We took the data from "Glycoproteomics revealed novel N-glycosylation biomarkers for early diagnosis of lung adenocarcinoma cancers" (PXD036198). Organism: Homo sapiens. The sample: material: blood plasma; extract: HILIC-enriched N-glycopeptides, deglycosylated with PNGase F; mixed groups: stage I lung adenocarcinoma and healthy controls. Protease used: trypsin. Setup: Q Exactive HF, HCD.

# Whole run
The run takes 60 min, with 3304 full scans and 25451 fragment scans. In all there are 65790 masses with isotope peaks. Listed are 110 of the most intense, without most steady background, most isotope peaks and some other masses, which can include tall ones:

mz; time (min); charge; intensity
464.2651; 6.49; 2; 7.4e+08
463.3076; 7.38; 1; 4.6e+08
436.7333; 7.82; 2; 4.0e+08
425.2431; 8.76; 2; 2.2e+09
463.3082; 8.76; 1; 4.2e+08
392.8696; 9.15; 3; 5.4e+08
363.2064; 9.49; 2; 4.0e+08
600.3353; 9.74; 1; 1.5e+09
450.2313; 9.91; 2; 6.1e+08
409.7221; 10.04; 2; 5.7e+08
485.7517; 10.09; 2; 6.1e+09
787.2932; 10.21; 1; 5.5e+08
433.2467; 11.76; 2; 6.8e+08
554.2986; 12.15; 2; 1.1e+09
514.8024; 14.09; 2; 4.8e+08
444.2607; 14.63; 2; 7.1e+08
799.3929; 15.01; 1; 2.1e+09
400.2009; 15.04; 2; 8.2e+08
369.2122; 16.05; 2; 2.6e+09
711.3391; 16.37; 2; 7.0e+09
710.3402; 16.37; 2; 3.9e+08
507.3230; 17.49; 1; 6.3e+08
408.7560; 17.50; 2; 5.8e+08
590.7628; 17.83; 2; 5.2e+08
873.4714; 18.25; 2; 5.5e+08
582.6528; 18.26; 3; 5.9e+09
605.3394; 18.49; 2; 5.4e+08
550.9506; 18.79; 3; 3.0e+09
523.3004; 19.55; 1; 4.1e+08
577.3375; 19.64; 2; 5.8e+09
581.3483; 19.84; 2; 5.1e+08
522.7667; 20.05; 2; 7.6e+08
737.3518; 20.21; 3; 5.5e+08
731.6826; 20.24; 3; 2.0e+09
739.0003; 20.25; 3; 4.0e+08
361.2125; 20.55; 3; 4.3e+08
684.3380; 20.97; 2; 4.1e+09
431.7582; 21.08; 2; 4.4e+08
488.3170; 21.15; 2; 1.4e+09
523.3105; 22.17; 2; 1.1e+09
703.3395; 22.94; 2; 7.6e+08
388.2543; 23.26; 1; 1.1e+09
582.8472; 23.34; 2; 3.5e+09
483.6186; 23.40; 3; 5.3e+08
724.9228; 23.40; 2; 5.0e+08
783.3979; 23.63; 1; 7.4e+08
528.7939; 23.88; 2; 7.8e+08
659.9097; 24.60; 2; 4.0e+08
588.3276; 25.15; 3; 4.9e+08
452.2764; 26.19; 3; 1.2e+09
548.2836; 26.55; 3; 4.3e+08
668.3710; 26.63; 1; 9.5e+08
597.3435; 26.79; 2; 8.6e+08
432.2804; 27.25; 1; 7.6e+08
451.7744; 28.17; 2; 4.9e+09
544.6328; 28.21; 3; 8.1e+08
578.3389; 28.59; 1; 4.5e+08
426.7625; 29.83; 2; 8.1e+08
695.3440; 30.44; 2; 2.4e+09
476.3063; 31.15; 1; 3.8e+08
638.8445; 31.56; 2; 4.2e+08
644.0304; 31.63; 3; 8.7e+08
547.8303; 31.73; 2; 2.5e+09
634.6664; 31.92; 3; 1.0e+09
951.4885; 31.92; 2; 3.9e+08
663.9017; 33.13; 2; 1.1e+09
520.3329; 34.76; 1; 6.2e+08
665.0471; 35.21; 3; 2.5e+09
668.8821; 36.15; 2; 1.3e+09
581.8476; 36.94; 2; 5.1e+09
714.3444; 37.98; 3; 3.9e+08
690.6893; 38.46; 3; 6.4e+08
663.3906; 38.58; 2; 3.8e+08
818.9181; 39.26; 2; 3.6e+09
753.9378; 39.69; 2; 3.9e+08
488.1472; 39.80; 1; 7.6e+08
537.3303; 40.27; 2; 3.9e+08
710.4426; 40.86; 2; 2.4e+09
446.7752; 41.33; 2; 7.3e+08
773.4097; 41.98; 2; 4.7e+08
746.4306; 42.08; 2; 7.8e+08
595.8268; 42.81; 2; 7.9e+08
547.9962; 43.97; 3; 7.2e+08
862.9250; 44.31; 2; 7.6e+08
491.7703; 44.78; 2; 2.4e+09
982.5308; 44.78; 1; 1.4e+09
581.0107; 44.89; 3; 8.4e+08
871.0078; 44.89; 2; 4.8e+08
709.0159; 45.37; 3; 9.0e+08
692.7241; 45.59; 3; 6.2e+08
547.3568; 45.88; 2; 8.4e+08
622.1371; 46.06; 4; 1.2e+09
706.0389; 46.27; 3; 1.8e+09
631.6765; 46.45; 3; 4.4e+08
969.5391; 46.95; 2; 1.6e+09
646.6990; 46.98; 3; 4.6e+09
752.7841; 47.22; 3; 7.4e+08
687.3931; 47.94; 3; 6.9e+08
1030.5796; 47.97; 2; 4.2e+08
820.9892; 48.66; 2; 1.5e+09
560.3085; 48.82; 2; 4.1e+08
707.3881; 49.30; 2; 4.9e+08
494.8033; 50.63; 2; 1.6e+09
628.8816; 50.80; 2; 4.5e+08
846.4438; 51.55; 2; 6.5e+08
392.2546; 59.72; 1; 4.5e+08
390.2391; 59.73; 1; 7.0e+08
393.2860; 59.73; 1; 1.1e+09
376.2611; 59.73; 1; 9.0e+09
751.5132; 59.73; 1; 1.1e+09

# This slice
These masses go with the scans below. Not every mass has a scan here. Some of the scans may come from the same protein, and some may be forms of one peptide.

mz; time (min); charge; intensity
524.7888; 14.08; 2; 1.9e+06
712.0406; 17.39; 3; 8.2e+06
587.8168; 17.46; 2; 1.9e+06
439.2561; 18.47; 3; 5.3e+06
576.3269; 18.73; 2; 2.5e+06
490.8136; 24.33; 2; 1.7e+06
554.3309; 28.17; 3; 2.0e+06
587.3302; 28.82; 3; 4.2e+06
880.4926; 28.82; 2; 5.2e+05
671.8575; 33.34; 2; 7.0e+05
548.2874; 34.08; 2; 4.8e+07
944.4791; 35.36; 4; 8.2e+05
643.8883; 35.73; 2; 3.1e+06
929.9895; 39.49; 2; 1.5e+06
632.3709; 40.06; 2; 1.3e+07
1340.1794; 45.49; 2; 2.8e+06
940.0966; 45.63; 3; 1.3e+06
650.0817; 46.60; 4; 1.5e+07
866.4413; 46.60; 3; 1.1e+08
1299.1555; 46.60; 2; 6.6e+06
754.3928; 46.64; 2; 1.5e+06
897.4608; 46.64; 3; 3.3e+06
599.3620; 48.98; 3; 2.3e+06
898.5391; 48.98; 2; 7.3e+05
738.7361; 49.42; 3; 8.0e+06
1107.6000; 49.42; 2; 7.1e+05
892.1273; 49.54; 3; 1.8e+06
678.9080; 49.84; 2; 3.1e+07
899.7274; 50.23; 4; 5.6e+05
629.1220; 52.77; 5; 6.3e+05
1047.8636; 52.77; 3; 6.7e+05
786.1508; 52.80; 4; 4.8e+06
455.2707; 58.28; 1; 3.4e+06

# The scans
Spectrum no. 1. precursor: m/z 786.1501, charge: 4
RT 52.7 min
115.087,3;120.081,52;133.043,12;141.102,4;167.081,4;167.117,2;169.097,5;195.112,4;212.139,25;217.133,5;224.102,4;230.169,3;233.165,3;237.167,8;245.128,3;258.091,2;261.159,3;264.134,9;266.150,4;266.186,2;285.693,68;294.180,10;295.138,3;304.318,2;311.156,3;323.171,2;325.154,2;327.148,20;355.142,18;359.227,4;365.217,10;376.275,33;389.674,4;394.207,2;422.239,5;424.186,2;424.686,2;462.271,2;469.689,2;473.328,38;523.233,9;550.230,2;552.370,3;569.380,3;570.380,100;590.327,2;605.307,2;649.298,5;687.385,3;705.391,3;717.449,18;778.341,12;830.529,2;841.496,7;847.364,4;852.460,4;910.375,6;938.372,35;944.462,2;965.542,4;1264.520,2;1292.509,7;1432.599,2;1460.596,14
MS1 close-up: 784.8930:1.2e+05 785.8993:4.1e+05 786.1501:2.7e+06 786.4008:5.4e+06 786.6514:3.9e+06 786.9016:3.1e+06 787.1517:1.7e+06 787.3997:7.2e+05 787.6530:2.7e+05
Top candidate: (tmt)-C(cam)C(cam)VEC(cam)PPC(cam)PAPPVAGPSVFLFPPK(tmt)
Assignment confidence: strong, 90%
What each peak is:
* 376.275 = y1
* 473.328 = y2
* 237.167 = y2^2+
* 570.380 = y3
* 285.693 = y3^2+
* 717.449 = y4
* 359.227 = y4^2+
* 830.529 = y5
* 841.496 = y14^2+
* 550.230 = b2
* 649.298 = b3
* 778.341 = b4
* 938.372 = b5
* 1292.509 = b8
* 1460.596 = b10
* 552.370 = y3-H2O
* 910.375 = a5
* 1264.520 = a8
* 1432.599 = a10
* 141.102 = internal PA-CO
* 167.117 = internal PP-CO
* 169.097 = internal PA
* 195.112 = internal PP
* 217.133 = internal FP-CO
* 233.165 = internal FL-CO
* 245.128 = internal FP
* 258.091 = internal C(cam)P
* 261.159 = internal FL
* 266.150 = internal PAP
* 294.180 = internal PPV
* 355.142 = internal C(cam)PP
* 365.217 = internal APPV
* 422.239 = internal PPVAG
* 462.271 = internal PAPPV
* 523.233 = internal PPC(cam)PA
* 120.081 = immonium F
* 133.043 = immonium C(cam)
* 230.169 = cleaved tag

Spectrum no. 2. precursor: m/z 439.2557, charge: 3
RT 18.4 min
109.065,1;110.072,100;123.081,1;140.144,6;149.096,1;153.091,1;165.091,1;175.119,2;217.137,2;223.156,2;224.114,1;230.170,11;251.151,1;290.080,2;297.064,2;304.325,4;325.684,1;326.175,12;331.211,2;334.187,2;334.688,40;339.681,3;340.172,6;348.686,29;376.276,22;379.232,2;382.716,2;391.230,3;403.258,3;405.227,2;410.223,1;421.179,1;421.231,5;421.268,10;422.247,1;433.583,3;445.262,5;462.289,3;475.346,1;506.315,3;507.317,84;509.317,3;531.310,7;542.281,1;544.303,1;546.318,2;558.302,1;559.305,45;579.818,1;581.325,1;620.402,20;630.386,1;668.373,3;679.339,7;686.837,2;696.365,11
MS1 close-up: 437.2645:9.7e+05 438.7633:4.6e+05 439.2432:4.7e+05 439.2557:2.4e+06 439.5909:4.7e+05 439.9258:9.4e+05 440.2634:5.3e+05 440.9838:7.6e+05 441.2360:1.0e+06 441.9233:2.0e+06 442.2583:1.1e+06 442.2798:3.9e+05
Top candidate: (tmt)-TNNHIMK(tmt)
Assignment confidence: very strong, 98%
What each peak is:
* 376.276 = y1
* 507.317 = y2
* 620.402 = y3
* 379.232 = y4^2+
* 445.262 = b2
* 559.305 = b3
* 696.365 = b4
* 348.686 = b4^2+
* 405.227 = b5^2+
* 542.281 = b3-NH3
* 679.339 = b4-NH3
* 339.681 = b4-H2O^2+
* 340.172 = b4-NH3^2+
* 531.310 = a3
* 668.373 = a4
* 433.583 = precursor-NH3^3+
* 223.156 = internal HI-CO
* 251.151 = internal HI
* 110.072 = immonium H
* 230.170 = cleaved tag

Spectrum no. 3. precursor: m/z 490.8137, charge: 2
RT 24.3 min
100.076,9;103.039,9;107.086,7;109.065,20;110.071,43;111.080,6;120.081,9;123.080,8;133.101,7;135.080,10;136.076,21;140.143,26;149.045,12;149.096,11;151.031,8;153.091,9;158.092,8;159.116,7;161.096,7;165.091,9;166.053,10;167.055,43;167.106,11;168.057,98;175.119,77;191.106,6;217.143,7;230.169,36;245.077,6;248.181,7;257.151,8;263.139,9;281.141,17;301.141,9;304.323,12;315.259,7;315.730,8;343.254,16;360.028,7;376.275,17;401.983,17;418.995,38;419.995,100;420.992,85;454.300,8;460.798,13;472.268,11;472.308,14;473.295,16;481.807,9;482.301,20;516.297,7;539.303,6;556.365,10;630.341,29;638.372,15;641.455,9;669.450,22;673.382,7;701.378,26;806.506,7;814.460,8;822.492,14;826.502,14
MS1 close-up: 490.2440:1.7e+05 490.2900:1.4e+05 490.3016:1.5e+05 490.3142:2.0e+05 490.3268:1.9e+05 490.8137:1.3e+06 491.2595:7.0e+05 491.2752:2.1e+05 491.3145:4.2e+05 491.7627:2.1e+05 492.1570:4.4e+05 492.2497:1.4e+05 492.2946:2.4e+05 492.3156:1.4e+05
Top candidate: (tmt)-LVGGLHR
Assignment confidence: strong, 95%
What each peak is:
* 175.119 = y1
* 539.303 = y5
* 638.372 = y6
* 343.254 = b1
* 556.365 = b4
* 669.450 = b5
* 806.506 = b6
* 158.092 = y1-NH3
* 315.259 = a1
* 641.455 = a5
* 481.807 = precursor-H2O^2+
* 482.301 = precursor-NH3^2+
* 110.071 = immonium H
* 230.169 = cleaved tag

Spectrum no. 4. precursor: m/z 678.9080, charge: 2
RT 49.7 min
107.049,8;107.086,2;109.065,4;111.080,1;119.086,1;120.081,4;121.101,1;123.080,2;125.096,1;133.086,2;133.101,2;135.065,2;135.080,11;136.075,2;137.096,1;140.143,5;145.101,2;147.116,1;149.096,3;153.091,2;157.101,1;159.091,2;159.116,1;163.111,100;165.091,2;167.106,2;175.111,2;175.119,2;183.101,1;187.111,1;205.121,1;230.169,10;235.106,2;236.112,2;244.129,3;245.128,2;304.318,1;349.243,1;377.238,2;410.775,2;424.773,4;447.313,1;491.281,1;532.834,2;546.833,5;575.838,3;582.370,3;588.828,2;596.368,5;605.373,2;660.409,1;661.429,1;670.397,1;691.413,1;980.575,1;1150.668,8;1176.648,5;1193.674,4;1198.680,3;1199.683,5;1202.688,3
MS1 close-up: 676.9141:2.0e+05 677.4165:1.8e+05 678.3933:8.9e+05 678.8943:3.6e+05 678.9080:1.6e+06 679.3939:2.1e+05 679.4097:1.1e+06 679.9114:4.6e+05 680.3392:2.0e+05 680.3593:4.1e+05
Top candidate: (tmt)-FNK(tmt)PFVF
Assignment confidence: weak, 50%
What each peak is:
* 980.575 = y6
* 377.238 = b1
* 491.281 = b2
* 546.833 = b5^2+
* 596.368 = b6^2+
* 349.243 = a1
* 670.397 = precursor-NH3^2+
* 120.081 = immonium F
* 230.169 = cleaved tag

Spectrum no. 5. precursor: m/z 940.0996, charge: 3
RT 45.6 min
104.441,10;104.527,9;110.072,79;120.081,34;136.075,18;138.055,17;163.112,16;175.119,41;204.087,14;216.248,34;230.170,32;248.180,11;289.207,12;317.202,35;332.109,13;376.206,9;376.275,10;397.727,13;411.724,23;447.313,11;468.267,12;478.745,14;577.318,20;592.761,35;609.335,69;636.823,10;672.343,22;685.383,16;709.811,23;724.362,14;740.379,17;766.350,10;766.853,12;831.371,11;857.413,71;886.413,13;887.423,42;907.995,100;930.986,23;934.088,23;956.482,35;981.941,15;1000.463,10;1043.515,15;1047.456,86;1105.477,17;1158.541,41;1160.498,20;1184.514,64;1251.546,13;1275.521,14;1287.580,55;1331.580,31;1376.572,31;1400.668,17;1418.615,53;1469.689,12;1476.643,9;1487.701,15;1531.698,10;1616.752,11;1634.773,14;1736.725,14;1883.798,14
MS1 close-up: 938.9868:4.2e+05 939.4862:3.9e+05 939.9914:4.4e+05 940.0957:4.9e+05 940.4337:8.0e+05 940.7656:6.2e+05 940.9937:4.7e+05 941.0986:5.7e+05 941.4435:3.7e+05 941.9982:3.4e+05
Top candidate: (tmt)-SPYYNVSDEISFHC(cam)YDGYTLR via the M+3 peak
Assignment confidence: weak, 50%
Also possible: (tmt)-SPYYN(deam)VSDEISFHC(cam)YDGYTLR via the M+2 peak, weak, 45%
What each peak is (top candidate):
* 175.119 = y1
* 609.335 = y5
* 724.362 = y6
* 887.423 = y7
* 1047.456 = y8
* 1184.514 = y9
* 592.761 = y9^2+
* 1331.580 = y10
* 1418.615 = y11
* 709.811 = y11^2+
* 1531.698 = y12
* 766.350 = y12^2+
* 317.202 = b1
* 577.318 = b3
* 740.379 = b4
* 289.207 = a1
* 332.109 = internal SDE
* 110.072 = immonium H
* 120.081 = immonium F
* 136.075 = immonium Y
* 230.170 = cleaved tag
* 766.853 = y12^2+ isotope

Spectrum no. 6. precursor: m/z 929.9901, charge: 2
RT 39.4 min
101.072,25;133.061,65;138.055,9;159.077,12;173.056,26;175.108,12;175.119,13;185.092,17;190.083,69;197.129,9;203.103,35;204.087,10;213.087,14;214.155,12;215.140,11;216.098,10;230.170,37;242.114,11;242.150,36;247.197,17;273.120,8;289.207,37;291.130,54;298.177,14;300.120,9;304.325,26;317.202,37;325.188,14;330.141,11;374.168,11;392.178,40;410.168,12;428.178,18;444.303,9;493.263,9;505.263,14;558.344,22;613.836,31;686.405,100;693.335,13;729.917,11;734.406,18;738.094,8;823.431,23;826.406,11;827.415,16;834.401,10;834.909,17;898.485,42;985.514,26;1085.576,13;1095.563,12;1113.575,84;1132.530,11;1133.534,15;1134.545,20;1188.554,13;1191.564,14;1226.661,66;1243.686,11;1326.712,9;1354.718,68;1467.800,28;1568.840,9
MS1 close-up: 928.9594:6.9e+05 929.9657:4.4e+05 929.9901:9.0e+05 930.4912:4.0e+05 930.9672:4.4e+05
Top candidate: (tmt)-TLNQPDSQLQLTTGN
Assignment confidence: very strong, 99%
What each peak is:
* 133.061 = y1
* 190.083 = y2
* 291.130 = y3
* 392.178 = y4
* 505.263 = y5
* 444.303 = b2
* 558.344 = b3
* 686.405 = b4
* 898.485 = b6
* 985.514 = b7
* 1113.575 = b8
* 1226.661 = b9
* 1354.718 = b10
* 1467.800 = b11
* 1568.840 = b12
* 173.056 = y2-NH3
* 273.120 = y3-H2O
* 374.168 = y4-H2O
* 1095.563 = b8-H2O
* 1085.576 = a8
* 159.077 = internal TG
* 175.108 = internal TT-CO
* 185.092 = internal PD-CO
* 197.129 = internal LT-H2O
* 203.103 = internal TT
* 213.087 = internal PD
* 214.155 = internal QL-CO
* 215.140 = internal LT
* 216.098 = internal SQ
* 242.150 = internal QL
* 300.120 = internal PDS
* 428.178 = internal QPDS
* 101.072 = immonium Q
* 230.170 = cleaved tag

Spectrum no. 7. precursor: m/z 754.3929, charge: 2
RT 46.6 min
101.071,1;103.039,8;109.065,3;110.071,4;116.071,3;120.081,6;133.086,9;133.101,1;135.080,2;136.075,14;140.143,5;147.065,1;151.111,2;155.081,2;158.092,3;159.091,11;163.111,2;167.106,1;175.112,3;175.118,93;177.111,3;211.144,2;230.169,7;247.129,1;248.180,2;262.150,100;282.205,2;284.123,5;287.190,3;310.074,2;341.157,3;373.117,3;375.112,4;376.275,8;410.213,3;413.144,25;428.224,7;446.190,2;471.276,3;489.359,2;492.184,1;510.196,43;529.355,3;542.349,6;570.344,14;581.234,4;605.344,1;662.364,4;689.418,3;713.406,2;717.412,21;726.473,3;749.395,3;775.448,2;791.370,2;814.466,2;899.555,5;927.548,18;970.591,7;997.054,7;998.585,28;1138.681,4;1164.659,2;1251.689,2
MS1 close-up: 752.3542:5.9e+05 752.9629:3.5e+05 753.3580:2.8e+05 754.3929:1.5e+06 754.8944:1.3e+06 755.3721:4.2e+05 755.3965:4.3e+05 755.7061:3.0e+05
Top candidate: (tmt)-GPSVFPLAPC(triox)SR
Assignment confidence: strong, 90%
What each peak is:
* 175.118 = y1
* 262.150 = y2
* 413.144 = y3
* 510.196 = y4
* 581.234 = y5
* 791.370 = y7
* 287.190 = b1
* 471.276 = b3
* 570.344 = b4
* 717.412 = b5
* 814.466 = b6
* 927.548 = b7
* 998.585 = b8
* 158.092 = y1-NH3
* 492.184 = y4-H2O
* 542.349 = a4
* 689.418 = a5
* 899.555 = a7
* 970.591 = a8
* 211.144 = internal PL
* 120.081 = immonium F
* 230.169 = cleaved tag

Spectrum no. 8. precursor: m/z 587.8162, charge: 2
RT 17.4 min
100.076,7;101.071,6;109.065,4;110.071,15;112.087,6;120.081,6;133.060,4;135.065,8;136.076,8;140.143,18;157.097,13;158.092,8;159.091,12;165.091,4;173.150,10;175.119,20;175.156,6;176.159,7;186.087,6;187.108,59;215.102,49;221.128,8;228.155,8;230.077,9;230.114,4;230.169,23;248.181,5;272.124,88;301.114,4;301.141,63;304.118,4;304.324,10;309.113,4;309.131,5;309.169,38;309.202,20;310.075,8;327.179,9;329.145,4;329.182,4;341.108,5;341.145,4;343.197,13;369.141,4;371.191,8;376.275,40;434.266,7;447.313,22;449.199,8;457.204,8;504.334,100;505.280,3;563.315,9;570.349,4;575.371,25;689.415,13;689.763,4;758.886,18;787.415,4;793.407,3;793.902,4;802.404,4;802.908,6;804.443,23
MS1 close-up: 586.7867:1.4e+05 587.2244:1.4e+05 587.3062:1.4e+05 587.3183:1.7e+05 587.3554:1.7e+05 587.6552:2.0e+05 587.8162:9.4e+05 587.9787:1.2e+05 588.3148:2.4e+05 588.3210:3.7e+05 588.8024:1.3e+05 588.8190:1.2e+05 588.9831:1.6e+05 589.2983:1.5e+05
Top candidate: DVGVDNAGAK(tmt)
Assignment confidence: very strong, 99%
What each peak is:
* 376.275 = y1
* 447.313 = y2
* 504.334 = y3
* 575.371 = y4
* 689.415 = y5
* 804.443 = y6
* 215.102 = b2
* 272.124 = b3
* 371.191 = b4
* 787.415 = y6-NH3
* 187.108 = a2
* 343.197 = a4
* 157.097 = internal VG
* 158.092 = internal NA-CO
* 186.087 = internal NA
* 230.077 = internal DN
* 301.114 = internal DNA
* 329.145 = internal VDN
* 230.169 = cleaved tag

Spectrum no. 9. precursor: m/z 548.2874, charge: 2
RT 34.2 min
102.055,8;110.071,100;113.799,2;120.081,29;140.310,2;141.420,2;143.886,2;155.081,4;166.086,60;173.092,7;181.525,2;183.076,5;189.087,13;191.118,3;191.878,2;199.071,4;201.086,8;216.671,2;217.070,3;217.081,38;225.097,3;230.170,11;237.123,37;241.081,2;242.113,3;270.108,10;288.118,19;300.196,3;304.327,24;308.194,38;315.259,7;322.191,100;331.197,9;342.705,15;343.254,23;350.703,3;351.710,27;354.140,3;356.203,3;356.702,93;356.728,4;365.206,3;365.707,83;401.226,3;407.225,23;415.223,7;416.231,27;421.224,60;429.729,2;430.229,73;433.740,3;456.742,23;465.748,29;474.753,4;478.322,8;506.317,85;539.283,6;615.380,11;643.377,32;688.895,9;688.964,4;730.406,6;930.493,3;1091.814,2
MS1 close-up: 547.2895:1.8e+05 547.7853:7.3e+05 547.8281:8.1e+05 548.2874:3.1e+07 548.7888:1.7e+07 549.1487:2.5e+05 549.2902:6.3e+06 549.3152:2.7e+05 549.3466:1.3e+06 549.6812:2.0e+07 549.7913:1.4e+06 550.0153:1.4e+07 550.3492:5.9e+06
Top candidate: (tmt)-LYHSEAF
Assignment confidence: strong, 95%
What each peak is:
* 166.086 = y1
* 237.123 = y2
* 343.254 = b1
* 506.317 = b2
* 643.377 = b3
* 730.406 = b4
* 365.707 = b4^2+
* 430.229 = b5^2+
* 930.493 = b6
* 465.748 = b6^2+
* 356.702 = b4-H2O^2+
* 421.224 = b5-H2O^2+
* 456.742 = b6-H2O^2+
* 315.259 = a1
* 478.322 = a2
* 615.380 = a3
* 539.283 = precursor-H2O^2+
* 173.092 = internal EA-CO
* 183.076 = internal EA-H2O
* 189.087 = internal SE-CO
* 199.071 = internal SE-H2O
* 201.086 = internal EA
* 217.081 = internal SE
* 225.097 = internal HS
* 270.108 = internal SEA-H2O
* 288.118 = internal SEA
* 354.140 = internal HSE
* 102.055 = immonium E
* 110.071 = immonium H
* 120.081 = immonium F
* 230.170 = cleaved tag

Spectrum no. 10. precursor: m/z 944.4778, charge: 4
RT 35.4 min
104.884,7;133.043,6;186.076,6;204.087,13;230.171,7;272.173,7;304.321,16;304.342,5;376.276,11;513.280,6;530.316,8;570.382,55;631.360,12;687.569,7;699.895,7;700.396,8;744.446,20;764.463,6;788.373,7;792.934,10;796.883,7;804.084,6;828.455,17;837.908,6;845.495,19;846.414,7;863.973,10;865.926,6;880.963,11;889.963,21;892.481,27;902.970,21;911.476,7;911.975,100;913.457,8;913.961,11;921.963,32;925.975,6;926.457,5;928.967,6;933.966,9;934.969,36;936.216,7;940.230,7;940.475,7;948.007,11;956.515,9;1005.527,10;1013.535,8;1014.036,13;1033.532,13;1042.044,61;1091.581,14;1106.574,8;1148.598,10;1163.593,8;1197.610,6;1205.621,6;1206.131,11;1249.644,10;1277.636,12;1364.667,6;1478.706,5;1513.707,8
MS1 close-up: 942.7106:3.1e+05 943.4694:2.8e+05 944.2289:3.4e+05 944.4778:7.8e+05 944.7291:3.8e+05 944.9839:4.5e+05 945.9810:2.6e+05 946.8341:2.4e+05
Top candidate: (tmt)-QTATLTC(cam)TGNSN(deam)IVGNQGAAWLQQHQGHPPK(tmt) via the M+1 peak
Assignment confidence: weak, 50%
Also possible: (tmt)-QTATLTC(cam)TGNSN(deam)IVGN(deam)QGAAWLQQHQGHPPK(tmt), very weak, 20%; (tmt)-QTATLTC(cam)TGNSNIVGN(deam)Q(deam)GAAWLQQHQGHPPK(tmt), very weak, 5%
What each peak is (top candidate):
* 376.276 = y1
* 570.382 = y3
* 764.463 = y5
* 699.895 = y10^2+
* 792.934 = y11^2+
* 828.455 = y12^2+
* 863.973 = y13^2+
* 892.481 = y14^2+
* 956.515 = y15^2+
* 1013.535 = y16^2+
* 1042.044 = y17^2+
* 1091.581 = y18^2+
* 804.084 = y20^3+
* 530.316 = b3
* 631.360 = b4
* 744.446 = b5
* 845.495 = b6
* 1005.527 = b7
* 1106.574 = b8
* 1163.593 = b9
* 1277.636 = b10
* 1364.667 = b11
* 948.007 = y15-NH3^2+
* 1033.532 = y17-NH3^2+
* 1249.644 = a10
* 133.043 = immonium C(cam)
* 230.171 = cleaved tag
* 700.396 = y10^2+ isotope
* 1014.036 = y16^2+ isotope

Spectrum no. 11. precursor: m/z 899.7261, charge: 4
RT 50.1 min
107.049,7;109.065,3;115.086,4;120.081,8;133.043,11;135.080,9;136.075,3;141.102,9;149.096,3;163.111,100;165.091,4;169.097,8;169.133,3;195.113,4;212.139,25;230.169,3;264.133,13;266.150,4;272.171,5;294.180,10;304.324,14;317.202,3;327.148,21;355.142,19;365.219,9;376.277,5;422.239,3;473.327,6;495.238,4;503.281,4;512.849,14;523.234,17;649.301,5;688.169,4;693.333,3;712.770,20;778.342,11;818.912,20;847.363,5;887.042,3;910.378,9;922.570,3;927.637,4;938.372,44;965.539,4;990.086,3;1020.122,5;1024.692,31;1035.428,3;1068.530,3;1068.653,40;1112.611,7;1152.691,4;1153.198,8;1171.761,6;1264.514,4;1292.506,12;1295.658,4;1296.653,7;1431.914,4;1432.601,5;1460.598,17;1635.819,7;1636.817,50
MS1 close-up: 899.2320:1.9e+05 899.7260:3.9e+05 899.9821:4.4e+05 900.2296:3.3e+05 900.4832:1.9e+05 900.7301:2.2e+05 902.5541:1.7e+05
Against scan 1, this peptide measures about 454.30 Da heavier. The peaks in common include that scan's b3, b4, b5, b8, b10, y1 and y2. Shifted by that mass, divided by the ion's charge: scan 1's y3 to 1024.692 (y5 here), y3^2+ to 512.849 (y5^2+ here), y4 to 1171.761 (y6 here), y14^2+ to 1068.653 (y16^2+ here).
Top candidate: (tmt)-C(cam)C(cam)VEC(cam)PPC(cam)PAPPVAGPSVFLFPPK(tmt)PK(tmt)
Assignment confidence: very strong, 99%
What each peak is:
* 376.277 = y1
* 473.327 = y2
* 927.637 = y4
* 1024.692 = y5
* 512.849 = y5^2+
* 1171.761 = y6
* 1431.914 = y8
* 1020.122 = y15^2+
* 1068.653 = y16^2+
* 712.770 = y16^3+
* 1152.691 = y18^2+
* 649.301 = b3
* 778.342 = b4
* 938.372 = b5
* 1035.428 = b6
* 1292.506 = b8
* 1460.598 = b10
* 910.378 = a5
* 1264.514 = a8
* 1432.601 = a10
* 266.150 = internal PAP
* 294.180 = internal PPV
* 355.142 = internal C(cam)PP
* 365.219 = internal APPV
* 422.239 = internal PPVAG
* 523.234 = internal PPC(cam)PA
* 120.081 = immonium F
* 133.043 = immonium C(cam)
* 230.169 = cleaved tag
* 1153.198 = y18^2+ isotope

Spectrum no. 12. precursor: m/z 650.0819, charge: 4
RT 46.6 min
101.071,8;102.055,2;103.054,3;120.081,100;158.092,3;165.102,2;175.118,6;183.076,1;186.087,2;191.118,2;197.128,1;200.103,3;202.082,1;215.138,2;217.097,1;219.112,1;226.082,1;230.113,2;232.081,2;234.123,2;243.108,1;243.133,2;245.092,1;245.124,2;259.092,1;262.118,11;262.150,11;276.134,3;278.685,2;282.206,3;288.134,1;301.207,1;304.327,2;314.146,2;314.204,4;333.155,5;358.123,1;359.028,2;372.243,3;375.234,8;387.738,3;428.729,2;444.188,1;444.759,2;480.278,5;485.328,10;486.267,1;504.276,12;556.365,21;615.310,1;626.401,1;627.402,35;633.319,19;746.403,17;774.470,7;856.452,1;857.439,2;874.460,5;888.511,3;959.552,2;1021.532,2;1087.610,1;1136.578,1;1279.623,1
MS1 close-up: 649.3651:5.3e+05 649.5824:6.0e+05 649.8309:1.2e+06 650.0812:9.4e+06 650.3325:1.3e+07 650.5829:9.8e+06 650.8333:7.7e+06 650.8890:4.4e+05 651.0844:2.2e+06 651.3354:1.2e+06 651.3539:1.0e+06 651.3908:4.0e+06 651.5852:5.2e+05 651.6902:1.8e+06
Top candidate: (tmt)-AALAAFNAQNN(deam)GSNFQLEEISR via the M+2 peak
Assignment confidence: moderate, 75%
Also possible: (tmt)-AALAAFNAQN(deam)NGSNFQLEEISR via the M+2 peak, very weak, 10%
What each peak is (top candidate):
* 175.118 = y1
* 262.150 = y2
* 375.234 = y3
* 504.276 = y4
* 633.319 = y5
* 746.403 = y6
* 874.460 = y7
* 1021.532 = y8
* 1279.623 = y11
* 301.207 = b1
* 372.243 = b2
* 485.328 = b3
* 556.365 = b4
* 627.402 = b5
* 774.470 = b6
* 888.511 = b7
* 959.552 = b8
* 1087.610 = b9
* 158.092 = y1-NH3
* 245.124 = y2-NH3
* 486.267 = y4-H2O
* 615.310 = y5-H2O
* 856.452 = y7-H2O
* 857.439 = y7-NH3
* 428.729 = y7-H2O^2+
* 186.087 = internal NA
* 191.118 = internal AF-CO
* 200.103 = internal AQ
* 202.082 = internal SN
* 215.138 = internal LE-CO
* 219.112 = internal AF
* 234.123 = internal FN-CO
* 243.108 = internal QN
* 243.133 = internal LE
* 259.092 = internal EE
* 262.118 = internal FN
* 276.134 = internal FQ
* 314.146 = internal NAQ
* 333.155 = internal AFN
* 101.071 = immonium Q
* 102.055 = immonium E
* 120.081 = immonium F

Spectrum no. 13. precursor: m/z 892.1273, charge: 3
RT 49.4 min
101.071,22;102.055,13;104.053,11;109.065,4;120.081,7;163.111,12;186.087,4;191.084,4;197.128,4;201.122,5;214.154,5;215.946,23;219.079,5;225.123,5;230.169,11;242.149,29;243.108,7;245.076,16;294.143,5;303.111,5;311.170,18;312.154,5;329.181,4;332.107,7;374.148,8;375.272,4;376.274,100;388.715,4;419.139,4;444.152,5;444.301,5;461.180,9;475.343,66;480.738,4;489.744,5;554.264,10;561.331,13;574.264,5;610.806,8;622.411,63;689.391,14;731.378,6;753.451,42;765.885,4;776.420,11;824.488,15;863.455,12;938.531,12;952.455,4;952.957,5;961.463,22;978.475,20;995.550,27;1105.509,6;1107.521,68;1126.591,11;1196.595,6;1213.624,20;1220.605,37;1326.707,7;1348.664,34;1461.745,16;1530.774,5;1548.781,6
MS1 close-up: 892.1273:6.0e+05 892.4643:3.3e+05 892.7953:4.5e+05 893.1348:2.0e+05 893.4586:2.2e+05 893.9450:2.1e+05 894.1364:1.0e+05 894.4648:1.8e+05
Top candidate: (tmt)-TLN(deam)QSSDELQLSMGNAMFVK(tmt) via the M+2 peak
Assignment confidence: moderate, 70%
Also possible: (tmt)-TLNQ(deam)SSDELQLSMGNAMFVK(tmt) via the M+2 peak, very weak, 15%
What each peak is (top candidate):
* 376.274 = y1
* 475.343 = y2
* 622.411 = y3
* 753.451 = y4
* 824.488 = y5
* 938.531 = y6
* 995.550 = y7
* 1126.591 = y8
* 1213.624 = y9
* 1326.707 = y10
* 444.301 = b2
* 1105.509 = b8
* 1196.595 = y9-NH3
* 186.087 = internal NA
* 191.084 = internal SM-CO
* 201.122 = internal LS
* 214.154 = internal LQ-CO
* 219.079 = internal SM
* 242.149 = internal LQ
* 243.108 = internal GNA
* 245.076 = internal DE
* 303.111 = internal MGN
* 311.170 = internal QLS-H2O
* 329.181 = internal QLS
* 332.107 = internal SDE
* 374.148 = internal MGNA
* 419.139 = internal SSDE
* 101.071 = immonium Q
* 102.055 = immonium E
* 104.053 = immonium M
* 120.081 = immonium F
* 230.169 = cleaved tag

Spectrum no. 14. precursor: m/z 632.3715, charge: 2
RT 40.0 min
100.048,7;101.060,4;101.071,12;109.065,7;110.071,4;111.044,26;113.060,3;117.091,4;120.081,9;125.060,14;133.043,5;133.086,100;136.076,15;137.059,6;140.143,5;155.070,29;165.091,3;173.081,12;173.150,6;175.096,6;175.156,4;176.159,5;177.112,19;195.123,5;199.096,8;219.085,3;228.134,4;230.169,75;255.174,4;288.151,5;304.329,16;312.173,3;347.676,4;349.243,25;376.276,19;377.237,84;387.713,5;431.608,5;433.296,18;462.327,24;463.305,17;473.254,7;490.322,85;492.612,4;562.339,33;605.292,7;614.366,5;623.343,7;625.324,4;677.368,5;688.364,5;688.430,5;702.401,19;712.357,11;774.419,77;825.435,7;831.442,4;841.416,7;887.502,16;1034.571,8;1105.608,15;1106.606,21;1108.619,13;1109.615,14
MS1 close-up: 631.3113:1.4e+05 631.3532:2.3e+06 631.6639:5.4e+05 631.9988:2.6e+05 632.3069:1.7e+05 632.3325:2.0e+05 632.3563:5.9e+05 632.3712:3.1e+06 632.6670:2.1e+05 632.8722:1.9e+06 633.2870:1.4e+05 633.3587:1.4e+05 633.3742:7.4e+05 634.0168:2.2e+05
Top candidate: (tmt)-FLPDEGK(tmt)
Assignment confidence: very strong, 99%
What each peak is:
* 376.276 = y1
* 433.296 = y2
* 562.339 = y3
* 677.368 = y4
* 774.419 = y5
* 387.713 = y5^2+
* 887.502 = y6
* 377.237 = b1
* 490.322 = b2
* 702.401 = b4
* 831.442 = b5
* 349.243 = a1
* 462.327 = a2
* 120.081 = immonium F
* 230.169 = cleaved tag

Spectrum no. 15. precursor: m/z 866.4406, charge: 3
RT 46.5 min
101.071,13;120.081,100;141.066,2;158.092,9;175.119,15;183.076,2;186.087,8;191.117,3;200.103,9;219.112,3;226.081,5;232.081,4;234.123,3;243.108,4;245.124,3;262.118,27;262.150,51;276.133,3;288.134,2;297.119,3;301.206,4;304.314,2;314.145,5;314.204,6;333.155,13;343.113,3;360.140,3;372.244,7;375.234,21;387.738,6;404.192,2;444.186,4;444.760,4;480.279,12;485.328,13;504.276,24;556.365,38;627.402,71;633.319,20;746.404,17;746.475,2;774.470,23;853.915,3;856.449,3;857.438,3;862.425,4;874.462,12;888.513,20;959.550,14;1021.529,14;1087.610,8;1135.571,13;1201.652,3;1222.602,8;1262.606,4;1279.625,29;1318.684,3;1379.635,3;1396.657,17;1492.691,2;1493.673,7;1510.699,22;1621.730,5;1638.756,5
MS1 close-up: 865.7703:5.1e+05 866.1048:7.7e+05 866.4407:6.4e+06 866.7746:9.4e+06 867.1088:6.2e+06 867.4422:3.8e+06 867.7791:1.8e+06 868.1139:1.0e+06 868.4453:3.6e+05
Top candidate: (tmt)-AALAAFNAQNN(deam)GSNFQLEEISR via the M+2 peak
Assignment confidence: strong, 85%
What each peak is:
* 175.119 = y1
* 262.150 = y2
* 375.234 = y3
* 504.276 = y4
* 633.319 = y5
* 746.404 = y6
* 874.462 = y7
* 1021.529 = y8
* 1135.571 = y9
* 1222.602 = y10
* 1279.625 = y11
* 301.206 = b1
* 372.244 = b2
* 485.328 = b3
* 556.365 = b4
* 627.402 = b5
* 774.470 = b6
* 888.513 = b7
* 959.550 = b8
* 1087.610 = b9
* 1201.652 = b10
* 158.092 = y1-NH3
* 245.124 = y2-NH3
* 856.449 = y7-H2O
* 857.438 = y7-NH3
* 1262.606 = y11-NH3
* 746.475 = a6
* 186.087 = internal NA
* 191.117 = internal AF-CO
* 200.103 = internal AQ
* 219.112 = internal AF
* 234.123 = internal FN-CO
* 243.108 = internal QN
* 262.118 = internal FN
* 276.133 = internal FQ
* 314.145 = internal NAQ
* 333.155 = internal AFN
* 404.192 = internal AAFN
* 101.071 = immonium Q
* 120.081 = immonium F

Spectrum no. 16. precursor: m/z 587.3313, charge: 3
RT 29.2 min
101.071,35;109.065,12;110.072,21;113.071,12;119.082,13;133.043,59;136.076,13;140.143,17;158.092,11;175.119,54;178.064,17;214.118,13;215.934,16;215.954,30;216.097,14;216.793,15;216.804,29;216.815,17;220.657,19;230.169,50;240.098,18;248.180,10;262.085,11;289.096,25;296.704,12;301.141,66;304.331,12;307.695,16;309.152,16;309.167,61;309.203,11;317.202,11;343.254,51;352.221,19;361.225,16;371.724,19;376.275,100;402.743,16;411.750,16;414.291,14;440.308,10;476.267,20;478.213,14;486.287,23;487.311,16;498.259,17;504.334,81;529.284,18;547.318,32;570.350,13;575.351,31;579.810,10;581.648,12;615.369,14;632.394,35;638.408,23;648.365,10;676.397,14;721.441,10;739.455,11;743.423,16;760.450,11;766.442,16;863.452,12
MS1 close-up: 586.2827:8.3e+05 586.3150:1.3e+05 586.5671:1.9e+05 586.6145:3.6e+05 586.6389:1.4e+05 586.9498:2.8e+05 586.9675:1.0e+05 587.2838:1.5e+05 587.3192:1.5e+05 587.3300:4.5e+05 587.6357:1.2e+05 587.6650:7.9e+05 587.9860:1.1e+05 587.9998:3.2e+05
Top candidate: (tmt)-LPPTTTC(cam)QQQK(tmt)
Assignment confidence: very strong, 99%
What each peak is:
* 376.275 = y1
* 504.334 = y2
* 632.394 = y3
* 760.450 = y4
* 343.254 = b1
* 440.308 = b2
* 638.408 = b4
* 739.455 = b5
* 487.311 = y2-NH3
* 615.369 = y3-NH3
* 743.423 = y4-NH3
* 721.441 = b5-H2O
* 498.259 = internal PPTTT
* 101.071 = immonium Q
* 133.043 = immonium C(cam)
* 230.169 = cleaved tag

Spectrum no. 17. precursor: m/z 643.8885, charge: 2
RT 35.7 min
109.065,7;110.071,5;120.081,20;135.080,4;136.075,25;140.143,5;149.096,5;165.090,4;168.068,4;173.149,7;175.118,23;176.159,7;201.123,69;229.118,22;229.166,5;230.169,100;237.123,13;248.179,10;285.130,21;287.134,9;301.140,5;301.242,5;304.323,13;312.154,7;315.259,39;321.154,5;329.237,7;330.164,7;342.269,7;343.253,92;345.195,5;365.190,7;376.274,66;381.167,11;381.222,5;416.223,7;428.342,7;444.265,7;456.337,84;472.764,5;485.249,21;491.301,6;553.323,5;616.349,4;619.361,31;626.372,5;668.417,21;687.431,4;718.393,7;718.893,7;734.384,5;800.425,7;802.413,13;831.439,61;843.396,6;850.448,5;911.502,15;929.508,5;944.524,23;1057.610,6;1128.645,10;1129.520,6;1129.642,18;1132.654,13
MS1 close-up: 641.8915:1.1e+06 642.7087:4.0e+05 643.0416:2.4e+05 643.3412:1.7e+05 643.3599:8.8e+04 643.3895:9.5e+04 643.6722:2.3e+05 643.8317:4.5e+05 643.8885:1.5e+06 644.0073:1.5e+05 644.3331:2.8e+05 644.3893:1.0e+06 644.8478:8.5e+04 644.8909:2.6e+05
Top candidate: (tmt)-ILPDQDK(tmt)
Assignment confidence: very strong, 99%
What each peak is:
* 376.274 = y1
* 491.301 = y2
* 619.361 = y3
* 734.384 = y4
* 831.439 = y5
* 416.223 = y5^2+
* 944.524 = y6
* 472.764 = y6^2+
* 343.253 = b1
* 456.337 = b2
* 668.417 = b4
* 911.502 = b6
* 315.259 = a1
* 428.342 = a2
* 230.169 = cleaved tag

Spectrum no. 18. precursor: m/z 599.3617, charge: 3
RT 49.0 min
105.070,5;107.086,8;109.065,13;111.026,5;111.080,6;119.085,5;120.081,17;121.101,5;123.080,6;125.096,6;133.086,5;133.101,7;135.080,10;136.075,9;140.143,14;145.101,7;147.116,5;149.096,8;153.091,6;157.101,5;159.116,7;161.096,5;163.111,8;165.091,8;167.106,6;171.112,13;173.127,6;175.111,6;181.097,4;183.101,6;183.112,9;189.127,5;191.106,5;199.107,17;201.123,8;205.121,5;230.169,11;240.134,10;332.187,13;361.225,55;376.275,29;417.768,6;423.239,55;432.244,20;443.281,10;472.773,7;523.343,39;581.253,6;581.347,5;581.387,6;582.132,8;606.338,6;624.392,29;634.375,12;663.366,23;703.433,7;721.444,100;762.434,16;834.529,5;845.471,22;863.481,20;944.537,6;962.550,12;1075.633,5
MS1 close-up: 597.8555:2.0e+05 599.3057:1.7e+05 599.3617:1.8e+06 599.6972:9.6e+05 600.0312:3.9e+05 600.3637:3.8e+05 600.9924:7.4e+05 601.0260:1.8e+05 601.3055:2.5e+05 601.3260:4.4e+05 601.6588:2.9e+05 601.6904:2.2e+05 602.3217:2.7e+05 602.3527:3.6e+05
Top candidate: (tmt)-VNYGVTVLPTFK(tmt)
Assignment confidence: very strong, 99%
What each peak is:
* 376.275 = y1
* 523.343 = y2
* 624.392 = y3
* 721.444 = y4
* 361.225 = y4^2+
* 834.529 = y5
* 417.768 = y5^2+
* 443.281 = b2
* 606.338 = b3
* 663.366 = b4
* 762.434 = b5
* 863.481 = b6
* 962.550 = b7
* 1075.633 = b8
* 703.433 = y4-H2O
* 845.471 = b6-H2O
* 944.537 = b7-H2O
* 171.112 = internal PT-CO
* 173.127 = internal VT-CO
* 181.097 = internal PT-H2O
* 183.112 = internal VT-H2O
* 199.107 = internal PT
* 201.123 = internal VT
* 120.081 = immonium F
* 136.075 = immonium Y
* 230.169 = cleaved tag

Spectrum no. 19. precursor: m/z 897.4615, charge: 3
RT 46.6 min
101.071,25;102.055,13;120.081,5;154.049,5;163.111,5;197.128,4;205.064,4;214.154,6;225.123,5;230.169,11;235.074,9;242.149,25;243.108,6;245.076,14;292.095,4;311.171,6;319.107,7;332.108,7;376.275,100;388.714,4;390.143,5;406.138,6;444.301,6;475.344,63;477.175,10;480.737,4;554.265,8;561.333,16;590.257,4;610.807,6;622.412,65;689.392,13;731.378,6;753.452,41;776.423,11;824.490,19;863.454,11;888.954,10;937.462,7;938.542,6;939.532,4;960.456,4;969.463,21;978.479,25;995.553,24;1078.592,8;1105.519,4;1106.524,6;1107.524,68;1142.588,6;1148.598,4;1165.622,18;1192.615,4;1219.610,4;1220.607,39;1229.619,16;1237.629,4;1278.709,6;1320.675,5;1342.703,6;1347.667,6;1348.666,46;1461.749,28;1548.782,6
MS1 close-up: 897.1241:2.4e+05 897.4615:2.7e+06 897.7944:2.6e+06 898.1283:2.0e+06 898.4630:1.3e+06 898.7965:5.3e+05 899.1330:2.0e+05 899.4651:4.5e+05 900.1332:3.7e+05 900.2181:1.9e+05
Top candidate: (tmt)-TLN(deam)QSSDELQLSM(ox)GNAMFVK(tmt) via the M+2 peak
Assignment confidence: moderate, 70%
Also possible: (tmt)-TLNQ(deam)SSDELQLSM(ox)GNAMFVK(tmt) via the M+2 peak, very weak, 20%
What each peak is (top candidate):
* 376.275 = y1
* 475.344 = y2
* 622.412 = y3
* 753.452 = y4
* 824.490 = y5
* 995.553 = y7
* 1142.588 = y8
* 1229.619 = y9
* 1342.703 = y10
* 444.301 = b2
* 1105.519 = b8
* 1078.592 = y8-CH4SO
* 1165.622 = y9-CH4SO
* 1278.709 = y10-CH4SO
* 243.108 = internal GNA
* 292.095 = internal SM(ox)G
* 319.107 = internal M(ox)GN
* 332.108 = internal SDE
* 390.143 = internal M(ox)GNA
* 406.138 = internal SM(ox)GN
* 101.071 = immonium Q
* 102.055 = immonium E
* 120.081 = immonium F
* 230.169 = cleaved tag
* 1106.524 = b8 isotope
* 1107.524 = b8 2nd isotope

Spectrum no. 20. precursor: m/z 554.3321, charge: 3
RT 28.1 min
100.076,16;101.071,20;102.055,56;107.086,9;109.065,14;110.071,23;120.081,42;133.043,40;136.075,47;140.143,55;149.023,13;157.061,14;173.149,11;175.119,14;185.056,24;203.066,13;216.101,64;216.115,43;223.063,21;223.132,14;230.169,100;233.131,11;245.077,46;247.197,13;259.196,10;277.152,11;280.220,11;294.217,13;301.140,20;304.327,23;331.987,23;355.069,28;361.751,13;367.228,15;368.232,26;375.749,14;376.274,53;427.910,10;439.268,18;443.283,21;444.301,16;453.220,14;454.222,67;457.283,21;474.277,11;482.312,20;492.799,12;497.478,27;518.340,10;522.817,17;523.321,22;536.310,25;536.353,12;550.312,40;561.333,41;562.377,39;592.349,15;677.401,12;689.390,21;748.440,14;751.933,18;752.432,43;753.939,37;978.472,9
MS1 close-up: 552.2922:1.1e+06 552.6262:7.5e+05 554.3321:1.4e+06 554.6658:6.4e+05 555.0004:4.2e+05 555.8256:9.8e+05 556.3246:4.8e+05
Top candidate: (tmt)-K(tmt)YYADSVK(tmt)
Assignment confidence: very strong, 99%
What each peak is:
* 376.274 = y1
* 562.377 = y3
* 677.401 = y4
* 748.440 = y5
* 294.217 = b1^2+
* 375.749 = b2^2+
* 457.283 = b3^2+
* 492.799 = b4^2+
* 550.312 = b5^2+
* 136.075 = immonium Y
* 230.169 = cleaved tag

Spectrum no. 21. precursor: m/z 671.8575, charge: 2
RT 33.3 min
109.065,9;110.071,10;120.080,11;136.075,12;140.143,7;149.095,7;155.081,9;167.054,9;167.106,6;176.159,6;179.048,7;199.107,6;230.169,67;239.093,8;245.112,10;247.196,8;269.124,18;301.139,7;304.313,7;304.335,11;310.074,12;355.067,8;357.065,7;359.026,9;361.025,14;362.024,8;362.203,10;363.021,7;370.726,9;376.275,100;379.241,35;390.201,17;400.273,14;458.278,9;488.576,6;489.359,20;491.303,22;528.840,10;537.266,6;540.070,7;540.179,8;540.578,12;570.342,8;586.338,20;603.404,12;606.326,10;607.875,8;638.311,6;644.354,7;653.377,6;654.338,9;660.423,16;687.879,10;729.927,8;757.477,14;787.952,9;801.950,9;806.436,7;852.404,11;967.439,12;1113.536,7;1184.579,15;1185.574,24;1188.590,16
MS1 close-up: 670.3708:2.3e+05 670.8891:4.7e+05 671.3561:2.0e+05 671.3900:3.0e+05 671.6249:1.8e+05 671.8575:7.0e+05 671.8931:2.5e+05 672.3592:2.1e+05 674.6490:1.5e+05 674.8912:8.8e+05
Top candidate: (tmt)-C(cam)FTVDDK(tmt)
Assignment confidence: very strong, 98%
What each peak is:
* 376.275 = y1
* 491.303 = y2
* 606.326 = y3
* 806.436 = y5
* 390.201 = b1
* 537.266 = b2
* 638.311 = b3
* 852.404 = b5
* 967.439 = b6
* 362.203 = a1
* 120.080 = immonium F
* 230.169 = cleaved tag

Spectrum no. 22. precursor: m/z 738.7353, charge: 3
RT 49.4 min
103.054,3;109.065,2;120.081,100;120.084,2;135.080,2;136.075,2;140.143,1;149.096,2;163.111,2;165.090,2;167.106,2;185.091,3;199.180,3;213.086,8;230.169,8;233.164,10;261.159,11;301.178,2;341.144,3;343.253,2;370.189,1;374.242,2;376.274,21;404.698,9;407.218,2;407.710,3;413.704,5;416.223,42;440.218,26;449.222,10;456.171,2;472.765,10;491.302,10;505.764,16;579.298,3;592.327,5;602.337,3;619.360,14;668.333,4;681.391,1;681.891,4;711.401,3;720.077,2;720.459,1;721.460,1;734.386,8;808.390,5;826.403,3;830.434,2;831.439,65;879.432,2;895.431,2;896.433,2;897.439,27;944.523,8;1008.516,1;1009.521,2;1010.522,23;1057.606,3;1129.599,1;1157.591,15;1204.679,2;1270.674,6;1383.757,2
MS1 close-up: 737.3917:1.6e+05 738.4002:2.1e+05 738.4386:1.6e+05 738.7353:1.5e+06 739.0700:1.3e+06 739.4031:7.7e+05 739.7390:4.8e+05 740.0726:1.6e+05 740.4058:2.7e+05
Top candidate: (tmt)-YTGN(deam)ASALFILPDQDK(tmt) via the M+2 peak
Assignment confidence: strong, 90%
What each peak is:
* 376.274 = y1
* 491.302 = y2
* 619.360 = y3
* 734.386 = y4
* 831.439 = y5
* 416.223 = y5^2+
* 944.523 = y6
* 472.765 = y6^2+
* 1057.606 = y7
* 1204.679 = y8
* 895.431 = b7
* 1008.516 = b8
* 602.337 = y3-NH3
* 301.178 = y3-H2O^2+
* 407.218 = y5-H2O^2+
* 407.710 = y5-NH3^2+
* 185.091 = internal PD-CO
* 213.086 = internal PD
* 233.164 = internal LF-CO
* 261.159 = internal LF
* 341.144 = internal PDQ
* 374.242 = internal LFI
* 456.171 = internal PDQD
* 120.081 = immonium F
* 136.075 = immonium Y
* 230.169 = cleaved tag
* 896.433 = b7 isotope
* 897.439 = b7 2nd isotope
* 1009.521 = b8 isotope
* 1010.522 = b8 2nd isotope

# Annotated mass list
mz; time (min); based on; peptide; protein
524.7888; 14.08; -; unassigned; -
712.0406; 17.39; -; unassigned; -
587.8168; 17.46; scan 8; DVGVDNAGAK(tmt); malE
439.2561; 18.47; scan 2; (tmt)-TNNHIMK(tmt); SERPIND1
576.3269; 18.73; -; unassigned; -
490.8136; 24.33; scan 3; (tmt)-LVGGLHR; CD5L
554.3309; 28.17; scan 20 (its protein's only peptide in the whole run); (tmt)-K(tmt)YYADSVK(tmt); IGHV3-30-5 (or a close relative) (rests on one peptide)
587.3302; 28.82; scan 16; (tmt)-LPPTTTC(cam)QQQK(tmt); CFB
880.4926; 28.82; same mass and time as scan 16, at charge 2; (tmt)-LPPTTTC(cam)QQQK(tmt); CFB
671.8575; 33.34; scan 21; (tmt)-C(cam)FTVDDK(tmt); CFB
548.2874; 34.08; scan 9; (tmt)-LYHSEAF; SERPINA1
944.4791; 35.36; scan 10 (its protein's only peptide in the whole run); (tmt)-QTATLTC(cam)TGNSN(deam)IVGNQGAAWLQQHQGHPPK(tmt) via the M+1 peak (uncertain); IGLV10-54, if the peptide is right (rests on one peptide)
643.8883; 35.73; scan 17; (tmt)-ILPDQDK(tmt); SERPINA3
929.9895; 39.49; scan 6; (tmt)-TLNQPDSQLQLTTGN; SERPINA1
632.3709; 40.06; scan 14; (tmt)-FLPDEGK(tmt); SERPINA1
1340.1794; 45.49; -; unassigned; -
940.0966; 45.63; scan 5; (tmt)-SPYYNVSDEISFHC(cam)YDGYTLR via the M+3 peak (uncertain); CFB
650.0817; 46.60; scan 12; (tmt)-AALAAFNAQNN(deam)GSNFQLEEISR via the M+2 peak (uncertain); AHSG
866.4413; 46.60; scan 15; (tmt)-AALAAFNAQNN(deam)GSNFQLEEISR via the M+2 peak; AHSG
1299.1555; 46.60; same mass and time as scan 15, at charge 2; (tmt)-AALAAFNAQNN(deam)GSNFQLEEISR via the M+2 peak; AHSG
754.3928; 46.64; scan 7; (tmt)-GPSVFPLAPC(triox)SR; IGHG2 (or a close relative)
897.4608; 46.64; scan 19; (tmt)-TLN(deam)QSSDELQLSM(ox)GNAMFVK(tmt) via the M+2 peak (uncertain); SERPINA3
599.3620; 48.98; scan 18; (tmt)-VNYGVTVLPTFK(tmt); malE
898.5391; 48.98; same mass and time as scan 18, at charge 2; (tmt)-VNYGVTVLPTFK(tmt); malE
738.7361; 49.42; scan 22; (tmt)-YTGN(deam)ASALFILPDQDK(tmt) via the M+2 peak; SERPINA3
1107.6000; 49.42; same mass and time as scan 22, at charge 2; (tmt)-YTGN(deam)ASALFILPDQDK(tmt) via the M+2 peak; SERPINA3
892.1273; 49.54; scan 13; (tmt)-TLN(deam)QSSDELQLSMGNAMFVK(tmt) via the M+2 peak (uncertain); SERPINA3
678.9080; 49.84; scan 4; (tmt)-FNK(tmt)PFVF (only a guess); SERPINA1, if the peptide is right
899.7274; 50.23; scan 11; (tmt)-C(cam)C(cam)VEC(cam)PPC(cam)PAPPVAGPSVFLFPPK(tmt)PK(tmt); IGHG2
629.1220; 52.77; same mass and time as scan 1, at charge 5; (tmt)-C(cam)C(cam)VEC(cam)PPC(cam)PAPPVAGPSVFLFPPK(tmt); IGHG2
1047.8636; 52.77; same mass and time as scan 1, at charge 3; (tmt)-C(cam)C(cam)VEC(cam)PPC(cam)PAPPVAGPSVFLFPPK(tmt); IGHG2
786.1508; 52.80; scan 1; (tmt)-C(cam)C(cam)VEC(cam)PPC(cam)PAPPVAGPSVFLFPPK(tmt); IGHG2
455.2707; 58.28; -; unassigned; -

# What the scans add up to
- Scans 1, 7 and 11: 3 peptides of Immunoglobulin heavy constant gamma 2 (IGHG2, P01859). These scans cover residues 5-16 and 102-127 of its 395 residues. 1 of the peptides could also come from a close relative.
- Scans 5, 16 and 21: 3 peptides of Complement factor B (CFB, P00751). These scans cover residues 118-138, 527-533 and 609-619 of its 764 residues.
- Scans 6, 9 and 14: 3 peptides of Alpha-1-antitrypsin (SERPINA1, P01009). These scans cover residues 126-140, 161-167 and 277-283 of its 418 residues. Scan 4 may belong here too.
- Scans 8 and 18: 2 peptides of Maltose/maltodextrin-binding periplasmic protein (malE, P0AEX9, Escherichia coli). These scans cover residues 206-215 and 266-277 of its 396 residues.
- Scans 13, 17, 19 and 22: 3 peptides of Alpha-1-antichymotrypsin (SERPINA3, P01011). These scans cover residues 125-144 and 268-283 of its 423 residues.